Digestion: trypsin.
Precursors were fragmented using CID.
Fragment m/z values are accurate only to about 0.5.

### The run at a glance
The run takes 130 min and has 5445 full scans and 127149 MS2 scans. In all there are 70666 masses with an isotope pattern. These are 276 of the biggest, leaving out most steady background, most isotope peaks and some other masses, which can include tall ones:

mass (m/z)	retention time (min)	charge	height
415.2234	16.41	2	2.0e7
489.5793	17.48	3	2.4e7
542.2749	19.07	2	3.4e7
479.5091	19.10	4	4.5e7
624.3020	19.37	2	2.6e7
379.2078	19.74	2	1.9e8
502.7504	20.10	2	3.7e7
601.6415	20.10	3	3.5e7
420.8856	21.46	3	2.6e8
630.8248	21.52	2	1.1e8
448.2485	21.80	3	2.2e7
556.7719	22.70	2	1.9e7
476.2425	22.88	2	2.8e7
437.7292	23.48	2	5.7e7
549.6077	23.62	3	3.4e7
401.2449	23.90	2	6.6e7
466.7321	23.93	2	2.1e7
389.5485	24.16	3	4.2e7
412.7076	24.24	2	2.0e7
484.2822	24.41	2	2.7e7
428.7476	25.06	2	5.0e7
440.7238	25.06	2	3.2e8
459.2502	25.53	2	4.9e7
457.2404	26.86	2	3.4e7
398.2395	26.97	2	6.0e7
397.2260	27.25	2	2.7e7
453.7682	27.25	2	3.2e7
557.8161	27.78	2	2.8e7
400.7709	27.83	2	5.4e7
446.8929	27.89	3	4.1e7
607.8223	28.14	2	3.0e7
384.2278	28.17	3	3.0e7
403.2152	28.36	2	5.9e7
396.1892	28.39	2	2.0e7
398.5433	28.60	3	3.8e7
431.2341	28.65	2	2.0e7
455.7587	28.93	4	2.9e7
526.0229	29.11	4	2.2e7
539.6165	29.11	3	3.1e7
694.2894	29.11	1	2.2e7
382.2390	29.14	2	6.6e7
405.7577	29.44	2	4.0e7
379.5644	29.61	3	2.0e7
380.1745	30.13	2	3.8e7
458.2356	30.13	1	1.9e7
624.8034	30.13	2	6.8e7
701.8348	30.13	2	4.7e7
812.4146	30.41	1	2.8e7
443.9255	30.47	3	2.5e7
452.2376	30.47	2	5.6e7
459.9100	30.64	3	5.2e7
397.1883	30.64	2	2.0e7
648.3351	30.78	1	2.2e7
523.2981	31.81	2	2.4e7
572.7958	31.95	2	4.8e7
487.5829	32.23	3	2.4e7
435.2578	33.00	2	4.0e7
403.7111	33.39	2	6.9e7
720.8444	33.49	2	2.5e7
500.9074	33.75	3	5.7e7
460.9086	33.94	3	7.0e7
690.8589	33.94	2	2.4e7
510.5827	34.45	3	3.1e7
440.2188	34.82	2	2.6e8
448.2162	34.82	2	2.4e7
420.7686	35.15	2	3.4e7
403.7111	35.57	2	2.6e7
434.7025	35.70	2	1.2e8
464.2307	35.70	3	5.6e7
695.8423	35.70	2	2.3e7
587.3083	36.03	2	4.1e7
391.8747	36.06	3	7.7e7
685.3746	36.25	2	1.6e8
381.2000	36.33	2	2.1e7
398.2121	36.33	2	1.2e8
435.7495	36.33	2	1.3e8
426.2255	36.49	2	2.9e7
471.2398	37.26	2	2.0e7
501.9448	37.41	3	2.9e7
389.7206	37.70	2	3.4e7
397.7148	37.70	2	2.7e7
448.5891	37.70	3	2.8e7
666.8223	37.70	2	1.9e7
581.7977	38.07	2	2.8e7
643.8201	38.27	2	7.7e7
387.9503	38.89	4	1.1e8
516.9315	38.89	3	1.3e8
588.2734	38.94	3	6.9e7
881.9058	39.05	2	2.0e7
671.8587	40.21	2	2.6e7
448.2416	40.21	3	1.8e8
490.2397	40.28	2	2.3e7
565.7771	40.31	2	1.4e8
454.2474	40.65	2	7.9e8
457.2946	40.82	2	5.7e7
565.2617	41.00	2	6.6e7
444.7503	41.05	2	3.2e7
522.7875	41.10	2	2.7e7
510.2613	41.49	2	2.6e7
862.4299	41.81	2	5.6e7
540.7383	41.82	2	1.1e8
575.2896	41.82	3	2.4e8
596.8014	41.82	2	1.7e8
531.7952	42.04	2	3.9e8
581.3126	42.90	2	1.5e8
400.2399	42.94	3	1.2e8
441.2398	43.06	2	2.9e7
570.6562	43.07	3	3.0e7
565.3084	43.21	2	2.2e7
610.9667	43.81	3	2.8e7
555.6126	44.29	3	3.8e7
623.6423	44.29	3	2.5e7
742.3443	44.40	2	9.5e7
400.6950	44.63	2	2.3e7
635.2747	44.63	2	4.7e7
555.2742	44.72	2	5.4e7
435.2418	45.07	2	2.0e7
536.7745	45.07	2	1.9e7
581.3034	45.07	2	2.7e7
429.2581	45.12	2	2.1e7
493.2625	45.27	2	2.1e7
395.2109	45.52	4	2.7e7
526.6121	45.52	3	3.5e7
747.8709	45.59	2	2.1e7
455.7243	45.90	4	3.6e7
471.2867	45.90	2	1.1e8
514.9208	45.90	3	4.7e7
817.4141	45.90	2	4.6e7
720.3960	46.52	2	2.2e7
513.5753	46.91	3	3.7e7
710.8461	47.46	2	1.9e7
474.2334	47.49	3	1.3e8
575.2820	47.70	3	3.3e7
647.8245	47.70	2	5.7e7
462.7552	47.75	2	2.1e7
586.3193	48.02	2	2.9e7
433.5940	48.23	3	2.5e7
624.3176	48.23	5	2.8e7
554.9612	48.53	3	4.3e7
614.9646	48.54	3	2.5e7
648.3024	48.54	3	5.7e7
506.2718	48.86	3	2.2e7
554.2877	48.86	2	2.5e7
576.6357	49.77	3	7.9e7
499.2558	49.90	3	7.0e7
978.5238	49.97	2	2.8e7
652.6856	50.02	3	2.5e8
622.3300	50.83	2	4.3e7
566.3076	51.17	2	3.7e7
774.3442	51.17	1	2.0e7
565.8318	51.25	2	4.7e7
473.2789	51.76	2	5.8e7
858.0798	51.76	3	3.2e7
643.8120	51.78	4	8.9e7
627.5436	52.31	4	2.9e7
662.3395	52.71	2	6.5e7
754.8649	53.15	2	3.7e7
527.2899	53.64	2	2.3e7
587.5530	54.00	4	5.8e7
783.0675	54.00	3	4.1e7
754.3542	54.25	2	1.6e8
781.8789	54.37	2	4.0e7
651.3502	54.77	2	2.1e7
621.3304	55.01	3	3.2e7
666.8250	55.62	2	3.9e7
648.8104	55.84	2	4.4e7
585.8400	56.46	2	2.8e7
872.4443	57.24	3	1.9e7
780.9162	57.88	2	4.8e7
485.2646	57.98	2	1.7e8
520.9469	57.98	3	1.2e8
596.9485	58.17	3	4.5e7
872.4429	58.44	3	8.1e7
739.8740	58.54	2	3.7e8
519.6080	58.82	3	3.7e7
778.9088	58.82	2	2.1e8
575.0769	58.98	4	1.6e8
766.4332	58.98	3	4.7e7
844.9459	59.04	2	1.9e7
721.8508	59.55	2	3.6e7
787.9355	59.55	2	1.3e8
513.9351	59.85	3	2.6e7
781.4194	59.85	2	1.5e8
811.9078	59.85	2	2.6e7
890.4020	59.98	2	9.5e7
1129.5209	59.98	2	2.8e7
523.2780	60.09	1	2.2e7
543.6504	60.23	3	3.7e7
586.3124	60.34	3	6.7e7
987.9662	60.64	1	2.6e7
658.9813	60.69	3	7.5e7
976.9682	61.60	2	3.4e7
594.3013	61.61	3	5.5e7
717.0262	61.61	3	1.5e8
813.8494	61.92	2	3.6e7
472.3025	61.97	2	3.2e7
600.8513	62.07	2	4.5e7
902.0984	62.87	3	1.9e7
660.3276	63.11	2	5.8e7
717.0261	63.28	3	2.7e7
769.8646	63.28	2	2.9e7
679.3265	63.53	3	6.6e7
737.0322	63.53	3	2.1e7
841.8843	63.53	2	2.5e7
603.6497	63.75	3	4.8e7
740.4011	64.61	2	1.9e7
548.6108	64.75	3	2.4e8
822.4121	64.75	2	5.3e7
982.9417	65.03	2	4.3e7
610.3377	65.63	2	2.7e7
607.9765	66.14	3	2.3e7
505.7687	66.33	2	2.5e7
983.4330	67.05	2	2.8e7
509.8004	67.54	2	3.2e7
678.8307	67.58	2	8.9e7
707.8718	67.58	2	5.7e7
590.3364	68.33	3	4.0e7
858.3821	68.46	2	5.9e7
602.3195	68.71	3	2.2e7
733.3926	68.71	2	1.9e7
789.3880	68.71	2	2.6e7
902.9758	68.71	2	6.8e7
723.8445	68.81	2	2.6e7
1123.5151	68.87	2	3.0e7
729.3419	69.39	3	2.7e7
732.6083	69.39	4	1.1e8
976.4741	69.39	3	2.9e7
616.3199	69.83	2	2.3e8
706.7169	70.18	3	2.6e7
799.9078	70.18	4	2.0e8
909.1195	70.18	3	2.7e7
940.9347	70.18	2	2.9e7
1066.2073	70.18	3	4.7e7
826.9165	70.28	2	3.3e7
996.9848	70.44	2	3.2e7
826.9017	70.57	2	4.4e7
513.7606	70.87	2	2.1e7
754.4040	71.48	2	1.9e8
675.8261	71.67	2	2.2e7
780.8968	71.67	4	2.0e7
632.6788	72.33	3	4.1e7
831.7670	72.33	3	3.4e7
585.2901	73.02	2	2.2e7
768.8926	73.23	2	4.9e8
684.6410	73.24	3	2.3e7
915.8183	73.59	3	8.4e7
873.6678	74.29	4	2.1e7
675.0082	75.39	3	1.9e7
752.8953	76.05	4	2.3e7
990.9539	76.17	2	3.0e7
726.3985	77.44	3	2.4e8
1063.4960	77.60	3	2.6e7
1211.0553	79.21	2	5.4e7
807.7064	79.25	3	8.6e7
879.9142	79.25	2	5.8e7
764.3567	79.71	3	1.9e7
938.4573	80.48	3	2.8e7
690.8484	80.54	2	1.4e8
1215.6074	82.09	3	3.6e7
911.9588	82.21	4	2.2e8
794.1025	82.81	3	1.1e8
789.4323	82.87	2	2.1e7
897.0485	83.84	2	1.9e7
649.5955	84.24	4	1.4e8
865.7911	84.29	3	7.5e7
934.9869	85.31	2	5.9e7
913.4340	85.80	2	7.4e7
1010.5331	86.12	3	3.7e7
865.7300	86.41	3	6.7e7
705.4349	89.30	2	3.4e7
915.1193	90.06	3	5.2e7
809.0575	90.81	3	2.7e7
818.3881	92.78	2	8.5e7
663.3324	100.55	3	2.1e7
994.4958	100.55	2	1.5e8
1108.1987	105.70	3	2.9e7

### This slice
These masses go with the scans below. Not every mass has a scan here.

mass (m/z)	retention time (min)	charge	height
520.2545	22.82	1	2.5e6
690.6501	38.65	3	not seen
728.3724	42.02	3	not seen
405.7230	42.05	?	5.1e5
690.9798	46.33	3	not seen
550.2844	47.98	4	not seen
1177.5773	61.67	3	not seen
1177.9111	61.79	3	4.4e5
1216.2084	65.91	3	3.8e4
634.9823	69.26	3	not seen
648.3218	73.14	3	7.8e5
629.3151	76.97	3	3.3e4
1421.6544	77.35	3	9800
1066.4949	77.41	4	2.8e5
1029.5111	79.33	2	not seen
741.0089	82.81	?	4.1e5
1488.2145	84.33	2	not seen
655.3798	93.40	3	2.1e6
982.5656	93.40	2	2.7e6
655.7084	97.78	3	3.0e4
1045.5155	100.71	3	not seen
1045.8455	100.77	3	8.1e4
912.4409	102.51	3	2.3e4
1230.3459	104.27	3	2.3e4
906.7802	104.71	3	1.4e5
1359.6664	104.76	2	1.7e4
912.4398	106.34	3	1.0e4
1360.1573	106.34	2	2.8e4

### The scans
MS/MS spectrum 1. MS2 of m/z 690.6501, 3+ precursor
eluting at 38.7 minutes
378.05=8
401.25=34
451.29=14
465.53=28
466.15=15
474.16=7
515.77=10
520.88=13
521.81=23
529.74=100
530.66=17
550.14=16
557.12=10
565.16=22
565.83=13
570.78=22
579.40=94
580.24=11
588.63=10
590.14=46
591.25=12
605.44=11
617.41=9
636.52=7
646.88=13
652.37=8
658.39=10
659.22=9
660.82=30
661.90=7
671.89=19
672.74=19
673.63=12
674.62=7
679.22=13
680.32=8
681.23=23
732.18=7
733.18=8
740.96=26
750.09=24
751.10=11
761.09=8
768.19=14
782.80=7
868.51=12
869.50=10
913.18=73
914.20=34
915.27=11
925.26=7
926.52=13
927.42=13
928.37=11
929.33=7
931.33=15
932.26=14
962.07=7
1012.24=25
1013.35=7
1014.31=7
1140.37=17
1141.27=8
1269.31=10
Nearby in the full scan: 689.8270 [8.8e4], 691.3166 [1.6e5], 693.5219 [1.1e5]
Assigned peaks:
m/z 378.05: y3
m/z 590.14: y5
m/z 750.09: y6
m/z 913.18: y7
m/z 1012.24: y8
m/z 1140.37: y9
m/z 1269.31: y10
m/z 761.09: y12(2+)
m/z 550.14: b4
m/z 401.25: b6(2+)
m/z 465.53: b7(2+)
m/z 529.74: b8(2+)
m/z 579.40: b9(2+)
m/z 660.82: b10(2+)
m/z 740.96: b11(2+)
m/z 733.18: y6-NH3
m/z 591.25: y5+i
m/z 751.10: y6+i
m/z 914.20: y7+i
m/z 1013.35: y8+i
m/z 1141.27: y9+i
Rank 1: RFVFHNEQVYC(+57.02)PDC(+57.02)AK - secure

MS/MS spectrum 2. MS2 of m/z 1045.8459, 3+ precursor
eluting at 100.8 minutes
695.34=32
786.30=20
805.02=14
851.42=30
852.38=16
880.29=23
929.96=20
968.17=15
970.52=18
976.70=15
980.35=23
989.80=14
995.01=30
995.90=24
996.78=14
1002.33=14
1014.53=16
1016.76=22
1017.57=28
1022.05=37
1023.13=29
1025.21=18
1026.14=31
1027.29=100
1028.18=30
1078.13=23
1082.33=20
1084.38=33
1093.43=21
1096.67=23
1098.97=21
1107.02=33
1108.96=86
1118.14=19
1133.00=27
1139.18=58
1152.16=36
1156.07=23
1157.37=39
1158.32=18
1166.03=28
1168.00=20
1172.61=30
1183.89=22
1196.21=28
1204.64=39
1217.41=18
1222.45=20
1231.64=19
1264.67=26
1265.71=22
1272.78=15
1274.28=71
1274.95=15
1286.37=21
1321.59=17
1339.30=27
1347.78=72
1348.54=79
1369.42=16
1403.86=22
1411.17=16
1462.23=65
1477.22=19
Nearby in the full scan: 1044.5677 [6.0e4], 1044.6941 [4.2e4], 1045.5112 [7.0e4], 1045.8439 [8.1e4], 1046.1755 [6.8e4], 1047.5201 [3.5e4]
Assigned peaks:
m/z 695.34: y6
m/z 851.42: y8
m/z 980.35: y9
m/z 1093.43: y10
m/z 929.96: y16(2+)
m/z 1108.96: y20(2+)
m/z 1166.03: y21(2+)
m/z 1274.28: y23(2+)
m/z 1347.78: y24(2+)
m/z 1078.13: b19(2+)
m/z 786.30: b7-H2O
m/z 852.38: y8+i
Rank 1: VIDIFDTDGNGEVDFKEFIEGVSQFSVK via the M+1 peak - uncertain; else VIDIFDTDGN(+0.98)GEVDFKEFIEGVSQFSVK - outside chance
Deamidation and a 13C precursor both add about 1 Da.

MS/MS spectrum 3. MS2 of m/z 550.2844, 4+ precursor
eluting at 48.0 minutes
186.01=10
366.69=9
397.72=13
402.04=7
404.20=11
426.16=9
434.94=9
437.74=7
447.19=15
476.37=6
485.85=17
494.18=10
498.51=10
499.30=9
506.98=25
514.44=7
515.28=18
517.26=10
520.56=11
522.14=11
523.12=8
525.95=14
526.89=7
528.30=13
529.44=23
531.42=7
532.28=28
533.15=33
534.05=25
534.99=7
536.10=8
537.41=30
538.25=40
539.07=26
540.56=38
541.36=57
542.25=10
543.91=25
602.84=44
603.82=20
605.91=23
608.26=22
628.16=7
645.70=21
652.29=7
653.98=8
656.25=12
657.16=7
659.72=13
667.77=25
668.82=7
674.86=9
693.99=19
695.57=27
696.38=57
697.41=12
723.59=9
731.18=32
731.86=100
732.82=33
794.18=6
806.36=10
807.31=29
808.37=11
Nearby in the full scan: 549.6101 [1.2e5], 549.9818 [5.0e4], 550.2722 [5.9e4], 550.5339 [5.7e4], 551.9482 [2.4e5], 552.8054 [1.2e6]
Assigned peaks:
m/z 522.14: y4
m/z 605.91: y11(2+)
m/z 656.25: y12(2+)
m/z 731.86: b14(2+)
Rank 1: EIRPGGNYTITCVGNTPHLR - secure

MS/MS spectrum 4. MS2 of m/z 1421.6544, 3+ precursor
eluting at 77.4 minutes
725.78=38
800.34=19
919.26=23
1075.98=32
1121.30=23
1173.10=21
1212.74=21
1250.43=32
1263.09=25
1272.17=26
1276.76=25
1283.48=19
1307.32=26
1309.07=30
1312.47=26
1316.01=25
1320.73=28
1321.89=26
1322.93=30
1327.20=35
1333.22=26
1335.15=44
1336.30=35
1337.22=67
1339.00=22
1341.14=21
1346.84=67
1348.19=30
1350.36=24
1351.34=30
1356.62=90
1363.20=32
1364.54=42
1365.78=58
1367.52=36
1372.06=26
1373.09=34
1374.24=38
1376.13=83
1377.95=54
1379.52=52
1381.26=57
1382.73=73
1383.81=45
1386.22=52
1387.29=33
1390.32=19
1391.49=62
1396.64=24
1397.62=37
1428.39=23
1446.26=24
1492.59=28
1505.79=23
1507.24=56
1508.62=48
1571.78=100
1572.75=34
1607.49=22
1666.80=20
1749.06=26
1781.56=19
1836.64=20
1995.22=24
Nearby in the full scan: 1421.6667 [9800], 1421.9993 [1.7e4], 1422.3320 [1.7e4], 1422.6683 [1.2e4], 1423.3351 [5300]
Assigned peaks:
m/z 1121.30: y9
m/z 1250.43: y10
m/z 1379.52: y11
m/z 1492.59: y12
m/z 1836.64: b15
m/z 919.26: b15(2+)
m/z 1075.98: b18(2+)
m/z 1272.17: b21(2+)
m/z 1386.22: b23(2+)
m/z 1507.24: b25(2+)
m/z 1571.78: b26(2+)
m/z 1373.09: b34(3+)
m/z 1263.09: b21-H2O(2+)
Rank 1: VSVSVYREEERDEEEAEITEYEVLEEPEEYVVEEK - probable

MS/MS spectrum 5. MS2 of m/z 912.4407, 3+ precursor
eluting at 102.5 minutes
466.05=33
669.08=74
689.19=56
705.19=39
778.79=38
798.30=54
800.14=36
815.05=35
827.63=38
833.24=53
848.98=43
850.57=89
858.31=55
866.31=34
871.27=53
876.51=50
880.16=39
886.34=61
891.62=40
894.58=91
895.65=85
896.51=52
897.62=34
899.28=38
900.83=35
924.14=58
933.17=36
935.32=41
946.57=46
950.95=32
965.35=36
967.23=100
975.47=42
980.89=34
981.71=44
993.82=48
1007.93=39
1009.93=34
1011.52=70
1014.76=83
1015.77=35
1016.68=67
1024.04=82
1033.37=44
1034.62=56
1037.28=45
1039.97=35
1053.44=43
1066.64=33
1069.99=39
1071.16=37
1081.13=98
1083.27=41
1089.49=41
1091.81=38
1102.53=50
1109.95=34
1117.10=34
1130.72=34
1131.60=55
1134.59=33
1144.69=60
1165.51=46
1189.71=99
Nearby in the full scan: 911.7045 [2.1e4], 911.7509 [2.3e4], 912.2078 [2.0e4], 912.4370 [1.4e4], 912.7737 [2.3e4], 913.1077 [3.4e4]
Assigned peaks: none
Rank 1: unknown

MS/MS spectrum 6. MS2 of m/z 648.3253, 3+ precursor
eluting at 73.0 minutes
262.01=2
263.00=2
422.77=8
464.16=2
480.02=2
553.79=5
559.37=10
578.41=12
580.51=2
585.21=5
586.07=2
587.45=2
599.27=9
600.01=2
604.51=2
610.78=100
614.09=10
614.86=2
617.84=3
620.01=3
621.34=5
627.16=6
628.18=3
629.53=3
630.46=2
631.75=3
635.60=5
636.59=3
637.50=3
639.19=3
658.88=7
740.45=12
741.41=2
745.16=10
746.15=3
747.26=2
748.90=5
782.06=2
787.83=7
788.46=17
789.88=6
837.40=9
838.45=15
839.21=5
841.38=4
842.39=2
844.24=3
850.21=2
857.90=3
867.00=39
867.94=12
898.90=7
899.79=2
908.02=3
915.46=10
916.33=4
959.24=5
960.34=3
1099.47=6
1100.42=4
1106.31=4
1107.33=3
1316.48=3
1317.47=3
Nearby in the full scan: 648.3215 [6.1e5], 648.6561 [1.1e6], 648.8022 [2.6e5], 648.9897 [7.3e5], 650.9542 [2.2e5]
Assigned peaks:
m/z 262.01: y2
m/z 585.21: y4
m/z 745.16: y5
m/z 844.24: y6
m/z 959.24: y7
m/z 1106.31: y8
m/z 1316.48: y10
m/z 658.88: y10(2+)
m/z 740.45: y11(2+)
m/z 789.88: y12(2+)
m/z 838.45: y13(2+)
m/z 559.37: y13(3+)
m/z 867.00: y14(2+)
m/z 578.41: y14(3+)
m/z 915.46: y15(2+)
m/z 464.16: b5
m/z 627.16: b6
m/z 837.40: b8
m/z 1099.47: b10
m/z 841.38: b14(2+)
m/z 898.90: b15(2+)
m/z 599.27: a6
m/z 610.78: y15(3+) or y9(2+)
m/z 586.07: y4+i
m/z 628.18: b6+i
m/z 746.15: y5+i
m/z 960.34: y7+i
m/z 1100.42: b10+i
m/z 1107.33: y8+i
m/z 1317.47: y10+i
Rank 1: LPGPVYPIFDVC(+57.02)WHDK - secure

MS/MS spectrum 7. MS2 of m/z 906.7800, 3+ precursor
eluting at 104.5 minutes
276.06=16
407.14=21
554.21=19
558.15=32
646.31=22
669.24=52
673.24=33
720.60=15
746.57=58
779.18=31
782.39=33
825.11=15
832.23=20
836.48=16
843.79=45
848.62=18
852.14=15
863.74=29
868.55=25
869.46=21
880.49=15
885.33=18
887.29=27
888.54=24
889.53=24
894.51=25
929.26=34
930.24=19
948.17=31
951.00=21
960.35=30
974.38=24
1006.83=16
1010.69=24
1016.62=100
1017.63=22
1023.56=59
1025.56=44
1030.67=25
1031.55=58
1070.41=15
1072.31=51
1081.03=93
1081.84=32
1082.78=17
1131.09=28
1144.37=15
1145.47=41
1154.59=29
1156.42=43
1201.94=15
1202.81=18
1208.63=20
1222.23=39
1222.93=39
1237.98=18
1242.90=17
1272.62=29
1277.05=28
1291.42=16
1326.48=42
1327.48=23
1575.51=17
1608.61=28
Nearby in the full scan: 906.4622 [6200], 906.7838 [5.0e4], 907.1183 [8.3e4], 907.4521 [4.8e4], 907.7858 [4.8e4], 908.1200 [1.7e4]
Assigned peaks:
m/z 276.06: y2
m/z 407.14: y3
m/z 554.21: y4
m/z 669.24: y5
m/z 782.39: y6
m/z 929.26: y7
m/z 1144.37: y9
m/z 1291.42: y10
m/z 646.31: y10(2+)
m/z 746.57: y12(2+)
m/z 825.11: y14(2+)
m/z 889.53: y15(2+)
m/z 1023.56: y18(2+)
m/z 1081.03: y19(2+)
m/z 1237.98: y22(2+)
m/z 558.15: b5
m/z 673.24: b6
m/z 1326.48: b13
m/z 852.14: b16(2+)
m/z 1025.56: b19(2+)
m/z 1156.42: b21(2+)
m/z 1222.23: b22(2+)
m/z 1272.62: b23(2+)
m/z 880.49: y15-H2O(2+)
m/z 1016.62: y8 or b19-H2O(2+)
m/z 930.24: y7+i
m/z 1327.48: b13+i
Rank 1: IMTLVDPNGQGTVTFQSFIDFMTR - secure

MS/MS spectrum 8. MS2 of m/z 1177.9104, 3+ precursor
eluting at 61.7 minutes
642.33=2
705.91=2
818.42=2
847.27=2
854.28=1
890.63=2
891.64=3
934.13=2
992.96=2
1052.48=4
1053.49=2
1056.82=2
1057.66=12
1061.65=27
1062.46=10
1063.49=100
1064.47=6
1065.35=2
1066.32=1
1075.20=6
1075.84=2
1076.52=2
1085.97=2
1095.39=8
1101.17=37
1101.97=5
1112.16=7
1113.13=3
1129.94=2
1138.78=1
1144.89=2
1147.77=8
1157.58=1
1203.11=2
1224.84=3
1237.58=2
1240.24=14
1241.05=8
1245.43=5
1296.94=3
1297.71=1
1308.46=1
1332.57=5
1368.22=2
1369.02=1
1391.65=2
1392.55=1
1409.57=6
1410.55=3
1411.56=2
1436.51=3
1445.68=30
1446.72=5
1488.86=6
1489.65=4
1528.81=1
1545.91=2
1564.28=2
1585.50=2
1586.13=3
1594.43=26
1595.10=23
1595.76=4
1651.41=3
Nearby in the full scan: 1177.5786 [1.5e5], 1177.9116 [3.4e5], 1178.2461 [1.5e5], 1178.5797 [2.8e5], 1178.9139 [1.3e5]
Assigned peaks:
m/z 934.13: y20(2+)
m/z 1061.65: y23(2+)
m/z 1112.16: y24(2+)
m/z 1147.77: y25(2+)
m/z 1240.24: y27(2+)
m/z 1296.94: y28(2+)
m/z 1445.68: y31(2+)
m/z 1594.43: y34(2+)
m/z 1063.49: y34(3+)
m/z 1101.17: y35(3+)
m/z 1409.57: b14
m/z 1391.65: b14-H2O
m/z 1057.66: y34-NH3(3+) or y34-H2O(3+)
m/z 1392.55: b14-H2O+i
Rank 1: VMLPNSPEALGQATPGTSSGPGASSGPGGDHSELIVR via the M+1 peak - probable

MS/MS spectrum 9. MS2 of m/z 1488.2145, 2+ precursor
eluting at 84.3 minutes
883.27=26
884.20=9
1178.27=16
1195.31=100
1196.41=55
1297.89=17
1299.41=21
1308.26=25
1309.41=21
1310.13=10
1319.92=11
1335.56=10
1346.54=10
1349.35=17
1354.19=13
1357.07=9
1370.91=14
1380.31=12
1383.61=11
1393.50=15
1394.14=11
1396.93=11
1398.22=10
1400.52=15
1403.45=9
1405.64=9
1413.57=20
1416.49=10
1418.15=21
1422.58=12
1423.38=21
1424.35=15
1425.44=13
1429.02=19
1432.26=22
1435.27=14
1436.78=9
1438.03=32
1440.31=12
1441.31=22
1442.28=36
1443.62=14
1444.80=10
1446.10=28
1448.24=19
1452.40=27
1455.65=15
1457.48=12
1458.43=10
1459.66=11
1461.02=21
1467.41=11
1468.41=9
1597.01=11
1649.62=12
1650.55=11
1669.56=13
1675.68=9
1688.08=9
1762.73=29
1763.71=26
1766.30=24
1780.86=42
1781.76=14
Assigned peaks:
m/z 883.27: y7
m/z 1195.31: y10
m/z 1467.41: b14
m/z 1780.86: b17
m/z 1649.62: b16-H2O
m/z 1762.73: b17-H2O
m/z 884.20: y7+i
m/z 1196.41: y10+i
m/z 1468.41: b14+i
m/z 1650.55: b16-H2O+i
m/z 1763.71: b17-H2O+i
m/z 1781.76: b17+i
Rank 1: VTATYNQSPASFLSSILPSQPDYC(+57.02)NSK - uncertain

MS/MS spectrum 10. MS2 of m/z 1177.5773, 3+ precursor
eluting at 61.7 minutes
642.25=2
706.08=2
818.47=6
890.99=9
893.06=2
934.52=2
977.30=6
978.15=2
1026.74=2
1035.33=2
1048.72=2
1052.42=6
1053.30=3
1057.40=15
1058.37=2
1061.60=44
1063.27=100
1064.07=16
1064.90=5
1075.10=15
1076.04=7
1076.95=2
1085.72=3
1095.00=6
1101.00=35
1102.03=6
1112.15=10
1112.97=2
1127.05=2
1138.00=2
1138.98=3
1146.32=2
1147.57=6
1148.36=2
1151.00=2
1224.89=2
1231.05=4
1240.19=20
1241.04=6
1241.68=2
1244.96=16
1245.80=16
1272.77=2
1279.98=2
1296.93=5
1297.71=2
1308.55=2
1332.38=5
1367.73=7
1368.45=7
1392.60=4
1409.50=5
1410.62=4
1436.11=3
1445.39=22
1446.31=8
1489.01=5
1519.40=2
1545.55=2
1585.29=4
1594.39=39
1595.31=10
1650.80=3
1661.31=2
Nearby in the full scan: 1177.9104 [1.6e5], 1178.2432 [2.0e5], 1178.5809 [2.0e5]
Assigned peaks:
m/z 818.47: y17(2+)
m/z 1061.60: y23(2+)
m/z 1112.15: y24(2+)
m/z 1147.57: y25(2+)
m/z 1240.19: y27(2+)
m/z 1296.93: y28(2+)
m/z 1332.38: y29(2+)
m/z 1445.39: y31(2+)
m/z 1594.39: y34(2+)
m/z 1063.27: y34(3+)
m/z 1650.80: y35(2+)
m/z 1101.00: y35(3+)
m/z 1308.55: b13
m/z 1057.40: y34-H2O(3+)
Rank 1: VMLPNSPEALGQATPGTSSGPGASSGPGGDHSELIVR - probable

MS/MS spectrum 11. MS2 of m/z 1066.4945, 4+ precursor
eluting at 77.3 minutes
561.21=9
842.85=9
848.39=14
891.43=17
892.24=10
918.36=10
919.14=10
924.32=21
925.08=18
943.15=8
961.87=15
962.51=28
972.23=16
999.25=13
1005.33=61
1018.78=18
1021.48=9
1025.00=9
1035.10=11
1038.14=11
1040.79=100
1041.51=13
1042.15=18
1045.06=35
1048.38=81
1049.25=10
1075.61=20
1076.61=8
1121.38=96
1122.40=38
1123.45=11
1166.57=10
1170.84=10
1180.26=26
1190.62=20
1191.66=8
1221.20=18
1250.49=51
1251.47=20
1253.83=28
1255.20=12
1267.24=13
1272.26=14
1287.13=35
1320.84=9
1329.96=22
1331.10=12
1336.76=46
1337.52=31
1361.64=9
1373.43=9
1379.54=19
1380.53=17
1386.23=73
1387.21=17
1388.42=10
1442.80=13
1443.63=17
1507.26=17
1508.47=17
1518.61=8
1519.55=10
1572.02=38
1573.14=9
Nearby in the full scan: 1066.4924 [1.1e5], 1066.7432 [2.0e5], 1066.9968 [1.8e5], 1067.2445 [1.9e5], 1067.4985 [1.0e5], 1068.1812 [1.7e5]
Same neutral mass as scan 4, at another charge and at about the same time. Shared peaks include scan 4's b18(2+), b21(2+), b23(2+), b25(2+), b26(2+), y9, y10 and y11.
Assigned peaks:
m/z 1121.38: y9
m/z 561.21: y9(2+)
m/z 1250.49: y10
m/z 1379.54: y11
m/z 919.14: b15(2+)
m/z 1018.78: b17(2+)
m/z 1075.61: b18(2+)
m/z 1190.62: b20(2+)
m/z 1272.26: b21(2+)
m/z 1336.76: b22(2+)
m/z 1386.23: b23(2+)
m/z 1442.80: b24(2+)
m/z 1507.26: b25(2+)
m/z 1005.33: b25(3+)
m/z 1572.02: b26(2+)
m/z 1287.13: b32(3+)
m/z 1361.64: y11-H2O
m/z 1021.48: a9
m/z 1048.38: b26(3+) or y17-H2O(2+)
m/z 1122.40: y9+i
m/z 1251.47: y10+i
m/z 1380.53: y11+i
Rank 1: VSVSVYREEERDEEEAEITEYEVLEEPEEYVVEEK - secure

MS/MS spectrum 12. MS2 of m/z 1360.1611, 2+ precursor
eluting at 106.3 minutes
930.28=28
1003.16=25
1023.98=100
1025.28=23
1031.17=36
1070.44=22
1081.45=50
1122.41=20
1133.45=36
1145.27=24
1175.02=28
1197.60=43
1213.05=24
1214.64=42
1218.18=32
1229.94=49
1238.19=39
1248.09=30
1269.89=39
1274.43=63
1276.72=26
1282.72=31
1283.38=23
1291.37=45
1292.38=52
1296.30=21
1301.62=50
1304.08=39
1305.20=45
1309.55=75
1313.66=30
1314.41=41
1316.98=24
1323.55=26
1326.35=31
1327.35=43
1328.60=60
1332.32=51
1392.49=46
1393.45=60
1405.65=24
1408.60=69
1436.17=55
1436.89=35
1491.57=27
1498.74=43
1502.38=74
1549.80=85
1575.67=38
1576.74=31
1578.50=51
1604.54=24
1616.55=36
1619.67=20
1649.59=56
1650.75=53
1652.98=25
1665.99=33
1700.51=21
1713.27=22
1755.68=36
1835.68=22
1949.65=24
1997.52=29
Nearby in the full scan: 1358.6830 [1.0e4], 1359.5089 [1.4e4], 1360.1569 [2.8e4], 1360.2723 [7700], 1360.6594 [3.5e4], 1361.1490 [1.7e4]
Relative to scan 7, the neutral mass is about 0.99 Da heavier. Recurring here: scan 7's y10, y18(2+), y19(2+) and y22(2+).
Assigned peaks:
m/z 1291.37: y10
m/z 1392.49: y11
m/z 1491.57: y12
m/z 1649.59: y14
m/z 1949.65: y17
m/z 1023.98: y18(2+)
m/z 1081.45: y19(2+)
m/z 1238.19: y22(2+)
m/z 1070.44: b10
m/z 1327.35: b13
m/z 1575.67: b15
m/z 1576.74: b15+i
m/z 1650.75: y14+i
Rank 1: IMTLVDPN(+0.98)GQGTVTFQSFIDFMTR - uncertain; else IMTLVDPNGQ(+0.98)GTVTFQSFIDFMTR - outside chance
Positional isomers that this scan does not fully resolve.

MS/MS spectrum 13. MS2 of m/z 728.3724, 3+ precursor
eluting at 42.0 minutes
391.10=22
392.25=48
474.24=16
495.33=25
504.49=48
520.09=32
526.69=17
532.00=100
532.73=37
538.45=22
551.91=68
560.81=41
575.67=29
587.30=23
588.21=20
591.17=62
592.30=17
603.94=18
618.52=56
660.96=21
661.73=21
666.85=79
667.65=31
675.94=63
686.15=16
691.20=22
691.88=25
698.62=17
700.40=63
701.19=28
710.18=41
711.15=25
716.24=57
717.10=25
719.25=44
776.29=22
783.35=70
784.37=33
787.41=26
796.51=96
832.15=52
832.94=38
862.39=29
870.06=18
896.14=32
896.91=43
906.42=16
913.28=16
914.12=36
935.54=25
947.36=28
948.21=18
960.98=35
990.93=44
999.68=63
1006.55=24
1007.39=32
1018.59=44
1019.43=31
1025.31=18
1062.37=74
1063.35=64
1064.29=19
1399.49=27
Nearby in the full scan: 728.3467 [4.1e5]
Assigned peaks: none
Rank 1: no confident match

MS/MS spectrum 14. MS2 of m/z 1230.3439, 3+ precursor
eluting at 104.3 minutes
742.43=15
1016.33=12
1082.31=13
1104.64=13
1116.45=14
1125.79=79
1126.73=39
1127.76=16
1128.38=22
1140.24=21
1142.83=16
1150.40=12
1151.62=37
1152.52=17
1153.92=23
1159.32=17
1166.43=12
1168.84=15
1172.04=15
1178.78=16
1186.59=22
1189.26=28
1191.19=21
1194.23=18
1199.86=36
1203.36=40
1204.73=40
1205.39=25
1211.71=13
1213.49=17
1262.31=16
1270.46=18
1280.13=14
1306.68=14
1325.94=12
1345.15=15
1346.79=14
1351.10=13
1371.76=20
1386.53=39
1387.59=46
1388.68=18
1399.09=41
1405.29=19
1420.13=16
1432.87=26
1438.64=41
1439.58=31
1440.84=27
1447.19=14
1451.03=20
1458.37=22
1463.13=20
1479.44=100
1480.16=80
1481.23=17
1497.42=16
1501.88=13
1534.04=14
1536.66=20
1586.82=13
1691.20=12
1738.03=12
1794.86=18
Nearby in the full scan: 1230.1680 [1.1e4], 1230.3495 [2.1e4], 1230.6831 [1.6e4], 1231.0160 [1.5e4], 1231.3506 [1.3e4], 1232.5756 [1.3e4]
Assigned peaks:
m/z 1386.53: y13
m/z 1586.82: y15
m/z 1125.79: y21(2+)
m/z 1203.36: y22(2+)
m/z 1479.44: y27(2+)
m/z 1438.64: b12
m/z 1116.45: b19(2+)
m/z 1151.62: b20(2+)
m/z 1440.84: y14-NH3
m/z 1142.83: b20-H2O(2+)
m/z 1191.19: b21-H2O(2+)
m/z 1439.58: b12+i
Rank 1: LFVEEIPVEIIRPPQDILEAPGADVIFLAELNK via the M+1 peak - uncertain

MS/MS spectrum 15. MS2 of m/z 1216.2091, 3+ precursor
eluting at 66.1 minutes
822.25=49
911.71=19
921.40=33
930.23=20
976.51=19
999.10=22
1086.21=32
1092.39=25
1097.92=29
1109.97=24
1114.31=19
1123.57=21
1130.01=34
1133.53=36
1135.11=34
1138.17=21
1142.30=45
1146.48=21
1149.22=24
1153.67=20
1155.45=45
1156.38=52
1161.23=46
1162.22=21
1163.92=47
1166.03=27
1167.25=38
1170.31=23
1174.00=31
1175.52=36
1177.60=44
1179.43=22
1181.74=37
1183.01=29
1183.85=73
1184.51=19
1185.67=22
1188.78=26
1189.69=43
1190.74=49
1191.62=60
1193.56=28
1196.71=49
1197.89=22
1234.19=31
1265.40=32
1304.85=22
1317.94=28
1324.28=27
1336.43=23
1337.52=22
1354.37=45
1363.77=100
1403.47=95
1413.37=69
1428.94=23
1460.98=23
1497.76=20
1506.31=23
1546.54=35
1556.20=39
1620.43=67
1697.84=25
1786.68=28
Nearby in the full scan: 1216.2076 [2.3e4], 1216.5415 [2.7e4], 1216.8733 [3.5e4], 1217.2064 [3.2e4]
Assigned peaks:
m/z 822.25: y8
m/z 921.40: y9
m/z 1265.40: y12
m/z 1336.43: y13
m/z 930.23: y17(2+)
m/z 1786.68: b16
m/z 1155.45: b20(2+)
m/z 1697.84: b31-H2O(2+)
m/z 1146.48: y11-H2O or b20-H2O(2+)
m/z 1337.52: y13+i
Rank 1: THTLTVMTDEQEDEGVYTC(+57.02)VATNEVGEVESSSK via the M+1 peak - uncertain

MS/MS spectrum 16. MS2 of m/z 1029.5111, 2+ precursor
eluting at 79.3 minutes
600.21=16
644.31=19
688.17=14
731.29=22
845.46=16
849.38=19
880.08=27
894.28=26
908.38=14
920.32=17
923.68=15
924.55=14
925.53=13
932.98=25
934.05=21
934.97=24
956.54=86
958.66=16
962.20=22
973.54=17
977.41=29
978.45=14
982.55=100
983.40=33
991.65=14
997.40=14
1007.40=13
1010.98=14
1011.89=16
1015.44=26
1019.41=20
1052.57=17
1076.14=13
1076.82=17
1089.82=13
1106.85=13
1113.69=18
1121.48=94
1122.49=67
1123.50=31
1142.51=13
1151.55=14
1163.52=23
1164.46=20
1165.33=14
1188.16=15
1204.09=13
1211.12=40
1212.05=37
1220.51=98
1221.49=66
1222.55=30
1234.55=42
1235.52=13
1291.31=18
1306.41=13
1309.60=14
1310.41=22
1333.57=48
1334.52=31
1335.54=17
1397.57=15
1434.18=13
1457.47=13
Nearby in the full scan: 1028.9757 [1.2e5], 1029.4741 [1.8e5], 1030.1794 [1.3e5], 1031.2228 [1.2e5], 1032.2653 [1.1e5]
Assigned peaks:
m/z 644.31: y6
m/z 731.29: y7
m/z 894.28: y8
m/z 1007.40: y9
m/z 1121.48: y10
m/z 1234.55: y11
m/z 1309.60: b11-H2O
m/z 1310.41: b11-NH3
m/z 1397.57: y12 or b12-NH3
m/z 1122.49: y10+i
m/z 1235.52: y11+i
Rank 1: ISEDCLYLNIYSPADLTK - probable

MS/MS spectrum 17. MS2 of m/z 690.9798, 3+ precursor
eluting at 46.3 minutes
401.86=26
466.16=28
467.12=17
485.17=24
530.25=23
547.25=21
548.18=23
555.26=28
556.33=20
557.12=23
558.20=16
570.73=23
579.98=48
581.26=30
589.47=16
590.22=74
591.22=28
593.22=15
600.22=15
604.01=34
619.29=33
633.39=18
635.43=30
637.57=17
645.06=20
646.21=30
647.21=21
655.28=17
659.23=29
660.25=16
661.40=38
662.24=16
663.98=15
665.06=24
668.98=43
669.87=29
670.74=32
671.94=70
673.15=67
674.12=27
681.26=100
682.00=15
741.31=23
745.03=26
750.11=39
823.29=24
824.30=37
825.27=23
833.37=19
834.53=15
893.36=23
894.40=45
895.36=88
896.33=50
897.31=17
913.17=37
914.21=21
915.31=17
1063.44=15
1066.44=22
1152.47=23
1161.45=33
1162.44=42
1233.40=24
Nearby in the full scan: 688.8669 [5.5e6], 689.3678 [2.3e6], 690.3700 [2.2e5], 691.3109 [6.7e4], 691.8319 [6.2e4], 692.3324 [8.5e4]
Relative to scan 1, this peptide measures about 0.99 Da heavier. Shared peaks include scan 1's b11(2+), y5, y6 and y7.
Assigned peaks:
m/z 590.22: y5
m/z 750.11: y6
m/z 913.17: y7
m/z 635.43: y10(2+)
m/z 401.86: b6(2+)
m/z 466.16: b7(2+)
m/z 530.25: b8(2+)
m/z 579.98: b9(2+)
m/z 661.40: b10(2+)
m/z 741.31: b11(2+)
m/z 570.73: y9(2+) or b9-H2O(2+)
m/z 591.22: y5+i
m/z 914.21: y7+i
Rank 1: RFVFHN(+0.98)EQVYC(+57.02)PDC(+57.02)AK - uncertain

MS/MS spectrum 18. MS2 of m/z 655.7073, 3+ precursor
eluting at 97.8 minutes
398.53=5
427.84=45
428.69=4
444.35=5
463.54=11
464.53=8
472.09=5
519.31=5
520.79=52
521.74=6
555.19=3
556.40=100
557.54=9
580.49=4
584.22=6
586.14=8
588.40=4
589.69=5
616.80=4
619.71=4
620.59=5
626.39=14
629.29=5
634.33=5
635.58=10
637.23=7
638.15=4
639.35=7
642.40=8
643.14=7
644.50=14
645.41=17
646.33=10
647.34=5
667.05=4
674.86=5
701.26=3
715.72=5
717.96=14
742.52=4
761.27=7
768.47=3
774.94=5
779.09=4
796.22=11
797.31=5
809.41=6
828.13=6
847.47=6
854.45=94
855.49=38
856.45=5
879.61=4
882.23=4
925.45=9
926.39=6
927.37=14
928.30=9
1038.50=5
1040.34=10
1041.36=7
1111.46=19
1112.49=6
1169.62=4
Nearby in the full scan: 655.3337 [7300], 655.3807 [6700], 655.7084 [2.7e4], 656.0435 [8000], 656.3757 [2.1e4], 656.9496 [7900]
Assigned peaks:
m/z 444.35: y4
m/z 644.50: y6
m/z 854.45: y8
m/z 427.84: y8(2+)
m/z 925.45: y9
m/z 463.54: y9(2+)
m/z 1038.50: y10
m/z 1169.62: y11
m/z 472.09: b4
m/z 796.22: b7
m/z 927.37: b8
m/z 1040.34: b9
m/z 520.79: b9(2+)
m/z 1111.46: b10
m/z 556.40: b10(2+)
m/z 717.96: b13(2+)
m/z 797.31: b7+i
m/z 855.49: y8+i
m/z 928.30: b8+i
m/z 1041.36: b9+i
m/z 1112.49: b10+i
Rank 1: IN(+0.98)QDPQVMLAPLISIALK - uncertain; else INQ(+0.98)DPQVMLAPLISIALK - outside chance
Positional isomers that this scan does not fully resolve.

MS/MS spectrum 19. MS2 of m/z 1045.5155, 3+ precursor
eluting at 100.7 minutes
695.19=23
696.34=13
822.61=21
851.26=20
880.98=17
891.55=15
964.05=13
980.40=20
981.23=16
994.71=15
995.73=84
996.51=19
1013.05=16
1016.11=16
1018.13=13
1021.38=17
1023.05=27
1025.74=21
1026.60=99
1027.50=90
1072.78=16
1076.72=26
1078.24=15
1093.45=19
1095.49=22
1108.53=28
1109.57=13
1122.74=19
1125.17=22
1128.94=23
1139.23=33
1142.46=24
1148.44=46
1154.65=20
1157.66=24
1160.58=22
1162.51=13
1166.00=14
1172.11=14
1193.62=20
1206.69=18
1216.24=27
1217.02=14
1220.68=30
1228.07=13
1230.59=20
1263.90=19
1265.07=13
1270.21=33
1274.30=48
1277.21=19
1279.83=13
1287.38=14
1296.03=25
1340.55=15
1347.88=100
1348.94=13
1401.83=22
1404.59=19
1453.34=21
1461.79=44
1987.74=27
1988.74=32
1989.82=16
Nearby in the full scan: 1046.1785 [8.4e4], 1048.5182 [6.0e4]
Assigned peaks:
m/z 695.19: y6
m/z 851.26: y8
m/z 980.40: y9
m/z 1093.45: y10
m/z 994.71: y17(2+)
m/z 1023.05: y18(2+)
m/z 1108.53: y20(2+)
m/z 1166.00: y21(2+)
m/z 1274.30: y23(2+)
m/z 1347.88: y24(2+)
m/z 1404.59: y25(2+)
m/z 1461.79: y26(2+)
m/z 1021.38: b18(2+)
m/z 1078.24: b19(2+)
m/z 1142.46: b20(2+)
m/z 1220.68: b22(2+)
m/z 1401.83: b25(2+)
m/z 696.34: y6+i
m/z 981.23: y9+i
Rank 1: VIDIFDTDGNGEVDFKEFIEGVSQFSVK - secure

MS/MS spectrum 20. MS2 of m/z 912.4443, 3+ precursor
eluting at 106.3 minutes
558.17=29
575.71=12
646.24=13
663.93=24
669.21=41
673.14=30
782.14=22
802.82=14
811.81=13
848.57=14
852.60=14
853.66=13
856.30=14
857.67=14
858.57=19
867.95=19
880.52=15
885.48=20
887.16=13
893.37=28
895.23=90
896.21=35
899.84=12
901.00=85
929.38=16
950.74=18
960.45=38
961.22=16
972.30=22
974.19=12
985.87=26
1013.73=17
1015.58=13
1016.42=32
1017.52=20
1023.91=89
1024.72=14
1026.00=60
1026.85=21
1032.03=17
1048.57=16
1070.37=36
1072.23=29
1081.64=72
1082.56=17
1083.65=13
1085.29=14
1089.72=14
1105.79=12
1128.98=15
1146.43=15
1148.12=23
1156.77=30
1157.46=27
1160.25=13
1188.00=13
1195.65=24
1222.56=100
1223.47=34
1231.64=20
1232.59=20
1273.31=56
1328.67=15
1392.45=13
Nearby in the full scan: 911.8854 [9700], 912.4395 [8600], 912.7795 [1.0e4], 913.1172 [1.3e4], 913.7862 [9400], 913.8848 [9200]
Assigned peaks:
m/z 669.21: y5
m/z 782.14: y6
m/z 929.38: y7
m/z 1016.42: y8
m/z 1392.45: y11
m/z 1023.91: y18(2+)
m/z 1081.64: y19(2+)
m/z 1017.52: y8+i
Rank 1: IM(+15.99)TLVDPN(+0.98)GQGTVTFQSFIDFMTR - outside chance; else IMTLVDPN(+0.98)GQGTVTFQSFIDFM(+15.99)TR - outside chance; else IMTLVDP(+15.99)N(+0.98)GQGTVTFQSFIDFMTR - outside chance
Positional isomers that this scan does not fully resolve.

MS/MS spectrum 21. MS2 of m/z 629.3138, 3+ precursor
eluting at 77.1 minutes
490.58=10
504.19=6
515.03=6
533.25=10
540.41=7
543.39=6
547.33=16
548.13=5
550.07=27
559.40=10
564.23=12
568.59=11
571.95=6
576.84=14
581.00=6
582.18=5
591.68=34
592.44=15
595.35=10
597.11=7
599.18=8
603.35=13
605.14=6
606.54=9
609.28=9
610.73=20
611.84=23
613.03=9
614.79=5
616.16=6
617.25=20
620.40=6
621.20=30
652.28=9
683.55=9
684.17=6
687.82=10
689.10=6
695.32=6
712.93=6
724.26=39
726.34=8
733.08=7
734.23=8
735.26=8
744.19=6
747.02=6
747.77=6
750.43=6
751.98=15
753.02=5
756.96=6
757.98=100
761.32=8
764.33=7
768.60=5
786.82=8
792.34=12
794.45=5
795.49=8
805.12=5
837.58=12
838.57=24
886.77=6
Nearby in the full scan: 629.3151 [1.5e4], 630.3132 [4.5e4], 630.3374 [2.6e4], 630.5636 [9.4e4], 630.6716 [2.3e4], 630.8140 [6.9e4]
Assigned peaks: none
Rank 1: no peptide assigned

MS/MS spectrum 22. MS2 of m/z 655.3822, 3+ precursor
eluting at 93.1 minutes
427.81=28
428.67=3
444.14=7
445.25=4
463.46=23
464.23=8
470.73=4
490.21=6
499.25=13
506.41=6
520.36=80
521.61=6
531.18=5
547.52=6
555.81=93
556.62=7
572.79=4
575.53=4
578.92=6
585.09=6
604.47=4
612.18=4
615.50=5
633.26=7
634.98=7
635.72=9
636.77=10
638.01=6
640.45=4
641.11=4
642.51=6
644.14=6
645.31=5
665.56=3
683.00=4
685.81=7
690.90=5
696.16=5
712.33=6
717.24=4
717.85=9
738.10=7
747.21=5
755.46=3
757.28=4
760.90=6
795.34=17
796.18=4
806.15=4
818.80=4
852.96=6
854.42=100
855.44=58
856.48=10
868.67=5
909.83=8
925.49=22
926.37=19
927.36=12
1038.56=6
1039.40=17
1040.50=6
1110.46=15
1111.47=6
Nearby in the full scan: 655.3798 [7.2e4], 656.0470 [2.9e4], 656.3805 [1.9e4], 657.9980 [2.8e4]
Assigned peaks:
m/z 444.14: y4
m/z 531.18: y5
m/z 854.42: y8
m/z 427.81: y8(2+)
m/z 925.49: y9
m/z 463.46: y9(2+)
m/z 1038.56: y10
m/z 696.16: b6
m/z 795.34: b7
m/z 1039.40: b9
m/z 520.36: b9(2+)
m/z 1110.46: b10
m/z 555.81: b10(2+)
m/z 717.85: b13(2+)
m/z 796.18: b7+i
m/z 855.44: y8+i
m/z 1040.50: b9+i
m/z 1111.47: b10+i
Rank 1: INQDPQVMLAPLISIALK - secure

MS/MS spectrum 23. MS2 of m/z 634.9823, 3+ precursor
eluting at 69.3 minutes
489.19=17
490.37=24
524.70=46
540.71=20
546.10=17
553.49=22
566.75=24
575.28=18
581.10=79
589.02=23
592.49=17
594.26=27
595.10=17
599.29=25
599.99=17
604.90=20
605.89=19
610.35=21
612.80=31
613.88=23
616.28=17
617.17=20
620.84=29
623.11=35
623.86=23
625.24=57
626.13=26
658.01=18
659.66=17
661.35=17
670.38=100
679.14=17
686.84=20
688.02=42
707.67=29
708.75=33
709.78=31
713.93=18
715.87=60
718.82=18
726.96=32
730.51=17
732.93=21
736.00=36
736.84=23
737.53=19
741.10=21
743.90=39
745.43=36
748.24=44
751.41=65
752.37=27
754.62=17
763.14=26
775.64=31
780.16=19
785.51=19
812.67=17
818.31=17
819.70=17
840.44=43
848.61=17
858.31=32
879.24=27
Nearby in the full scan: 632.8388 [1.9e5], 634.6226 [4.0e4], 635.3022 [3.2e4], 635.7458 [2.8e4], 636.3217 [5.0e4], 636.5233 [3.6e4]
Assigned peaks:
m/z 524.70: y10(2+)
m/z 589.02: y11(2+)
m/z 670.38: y12(2+)
m/z 736.00: y13(2+)
m/z 858.31: y15(2+)
m/z 780.16: b14(2+)
Rank 1: STMLMYQSPTTGLFPTK - probable

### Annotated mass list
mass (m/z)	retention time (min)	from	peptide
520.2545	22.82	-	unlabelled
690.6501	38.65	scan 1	RFVFHNEQVYC(+57.02)PDC(+57.02)AK
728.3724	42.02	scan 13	unlabelled
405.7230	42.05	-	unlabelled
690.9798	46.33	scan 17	RFVFHN(+0.98)EQVYC(+57.02)PDC(+57.02)AK (uncertain)
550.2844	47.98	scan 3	EIRPGGNYTITCVGNTPHLR
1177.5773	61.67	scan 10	VMLPNSPEALGQATPGTSSGPGASSGPGGDHSELIVR
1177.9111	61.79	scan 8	VMLPNSPEALGQATPGTSSGPGASSGPGGDHSELIVR via the M+1 peak
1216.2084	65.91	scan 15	THTLTVMTDEQEDEGVYTC(+57.02)VATNEVGEVESSSK via the M+1 peak (uncertain)
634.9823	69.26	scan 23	STMLMYQSPTTGLFPTK
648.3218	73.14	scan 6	LPGPVYPIFDVC(+57.02)WHDK
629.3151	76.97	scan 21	unlabelled
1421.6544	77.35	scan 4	VSVSVYREEERDEEEAEITEYEVLEEPEEYVVEEK
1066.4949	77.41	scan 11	VSVSVYREEERDEEEAEITEYEVLEEPEEYVVEEK
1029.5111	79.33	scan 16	ISEDCLYLNIYSPADLTK
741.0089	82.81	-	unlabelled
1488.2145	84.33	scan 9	VTATYNQSPASFLSSILPSQPDYC(+57.02)NSK (uncertain)
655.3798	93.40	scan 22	INQDPQVMLAPLISIALK
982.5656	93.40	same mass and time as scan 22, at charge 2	INQDPQVMLAPLISIALK
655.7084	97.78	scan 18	IN(+0.98)QDPQVMLAPLISIALK (site uncertain)
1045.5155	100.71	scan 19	VIDIFDTDGNGEVDFKEFIEGVSQFSVK
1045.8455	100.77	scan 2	VIDIFDTDGNGEVDFKEFIEGVSQFSVK via the M+1 peak (only a guess)
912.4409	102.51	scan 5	unlabelled
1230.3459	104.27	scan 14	LFVEEIPVEIIRPPQDILEAPGADVIFLAELNK via the M+1 peak (only a guess)
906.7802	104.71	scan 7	IMTLVDPNGQGTVTFQSFIDFMTR
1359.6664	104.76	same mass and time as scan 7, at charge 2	IMTLVDPNGQGTVTFQSFIDFMTR
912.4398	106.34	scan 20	IM(+15.99)TLVDPN(+0.98)GQGTVTFQSFIDFMTR (only a guess)
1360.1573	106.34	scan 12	IMTLVDPN(+0.98)GQGTVTFQSFIDFMTR (uncertain)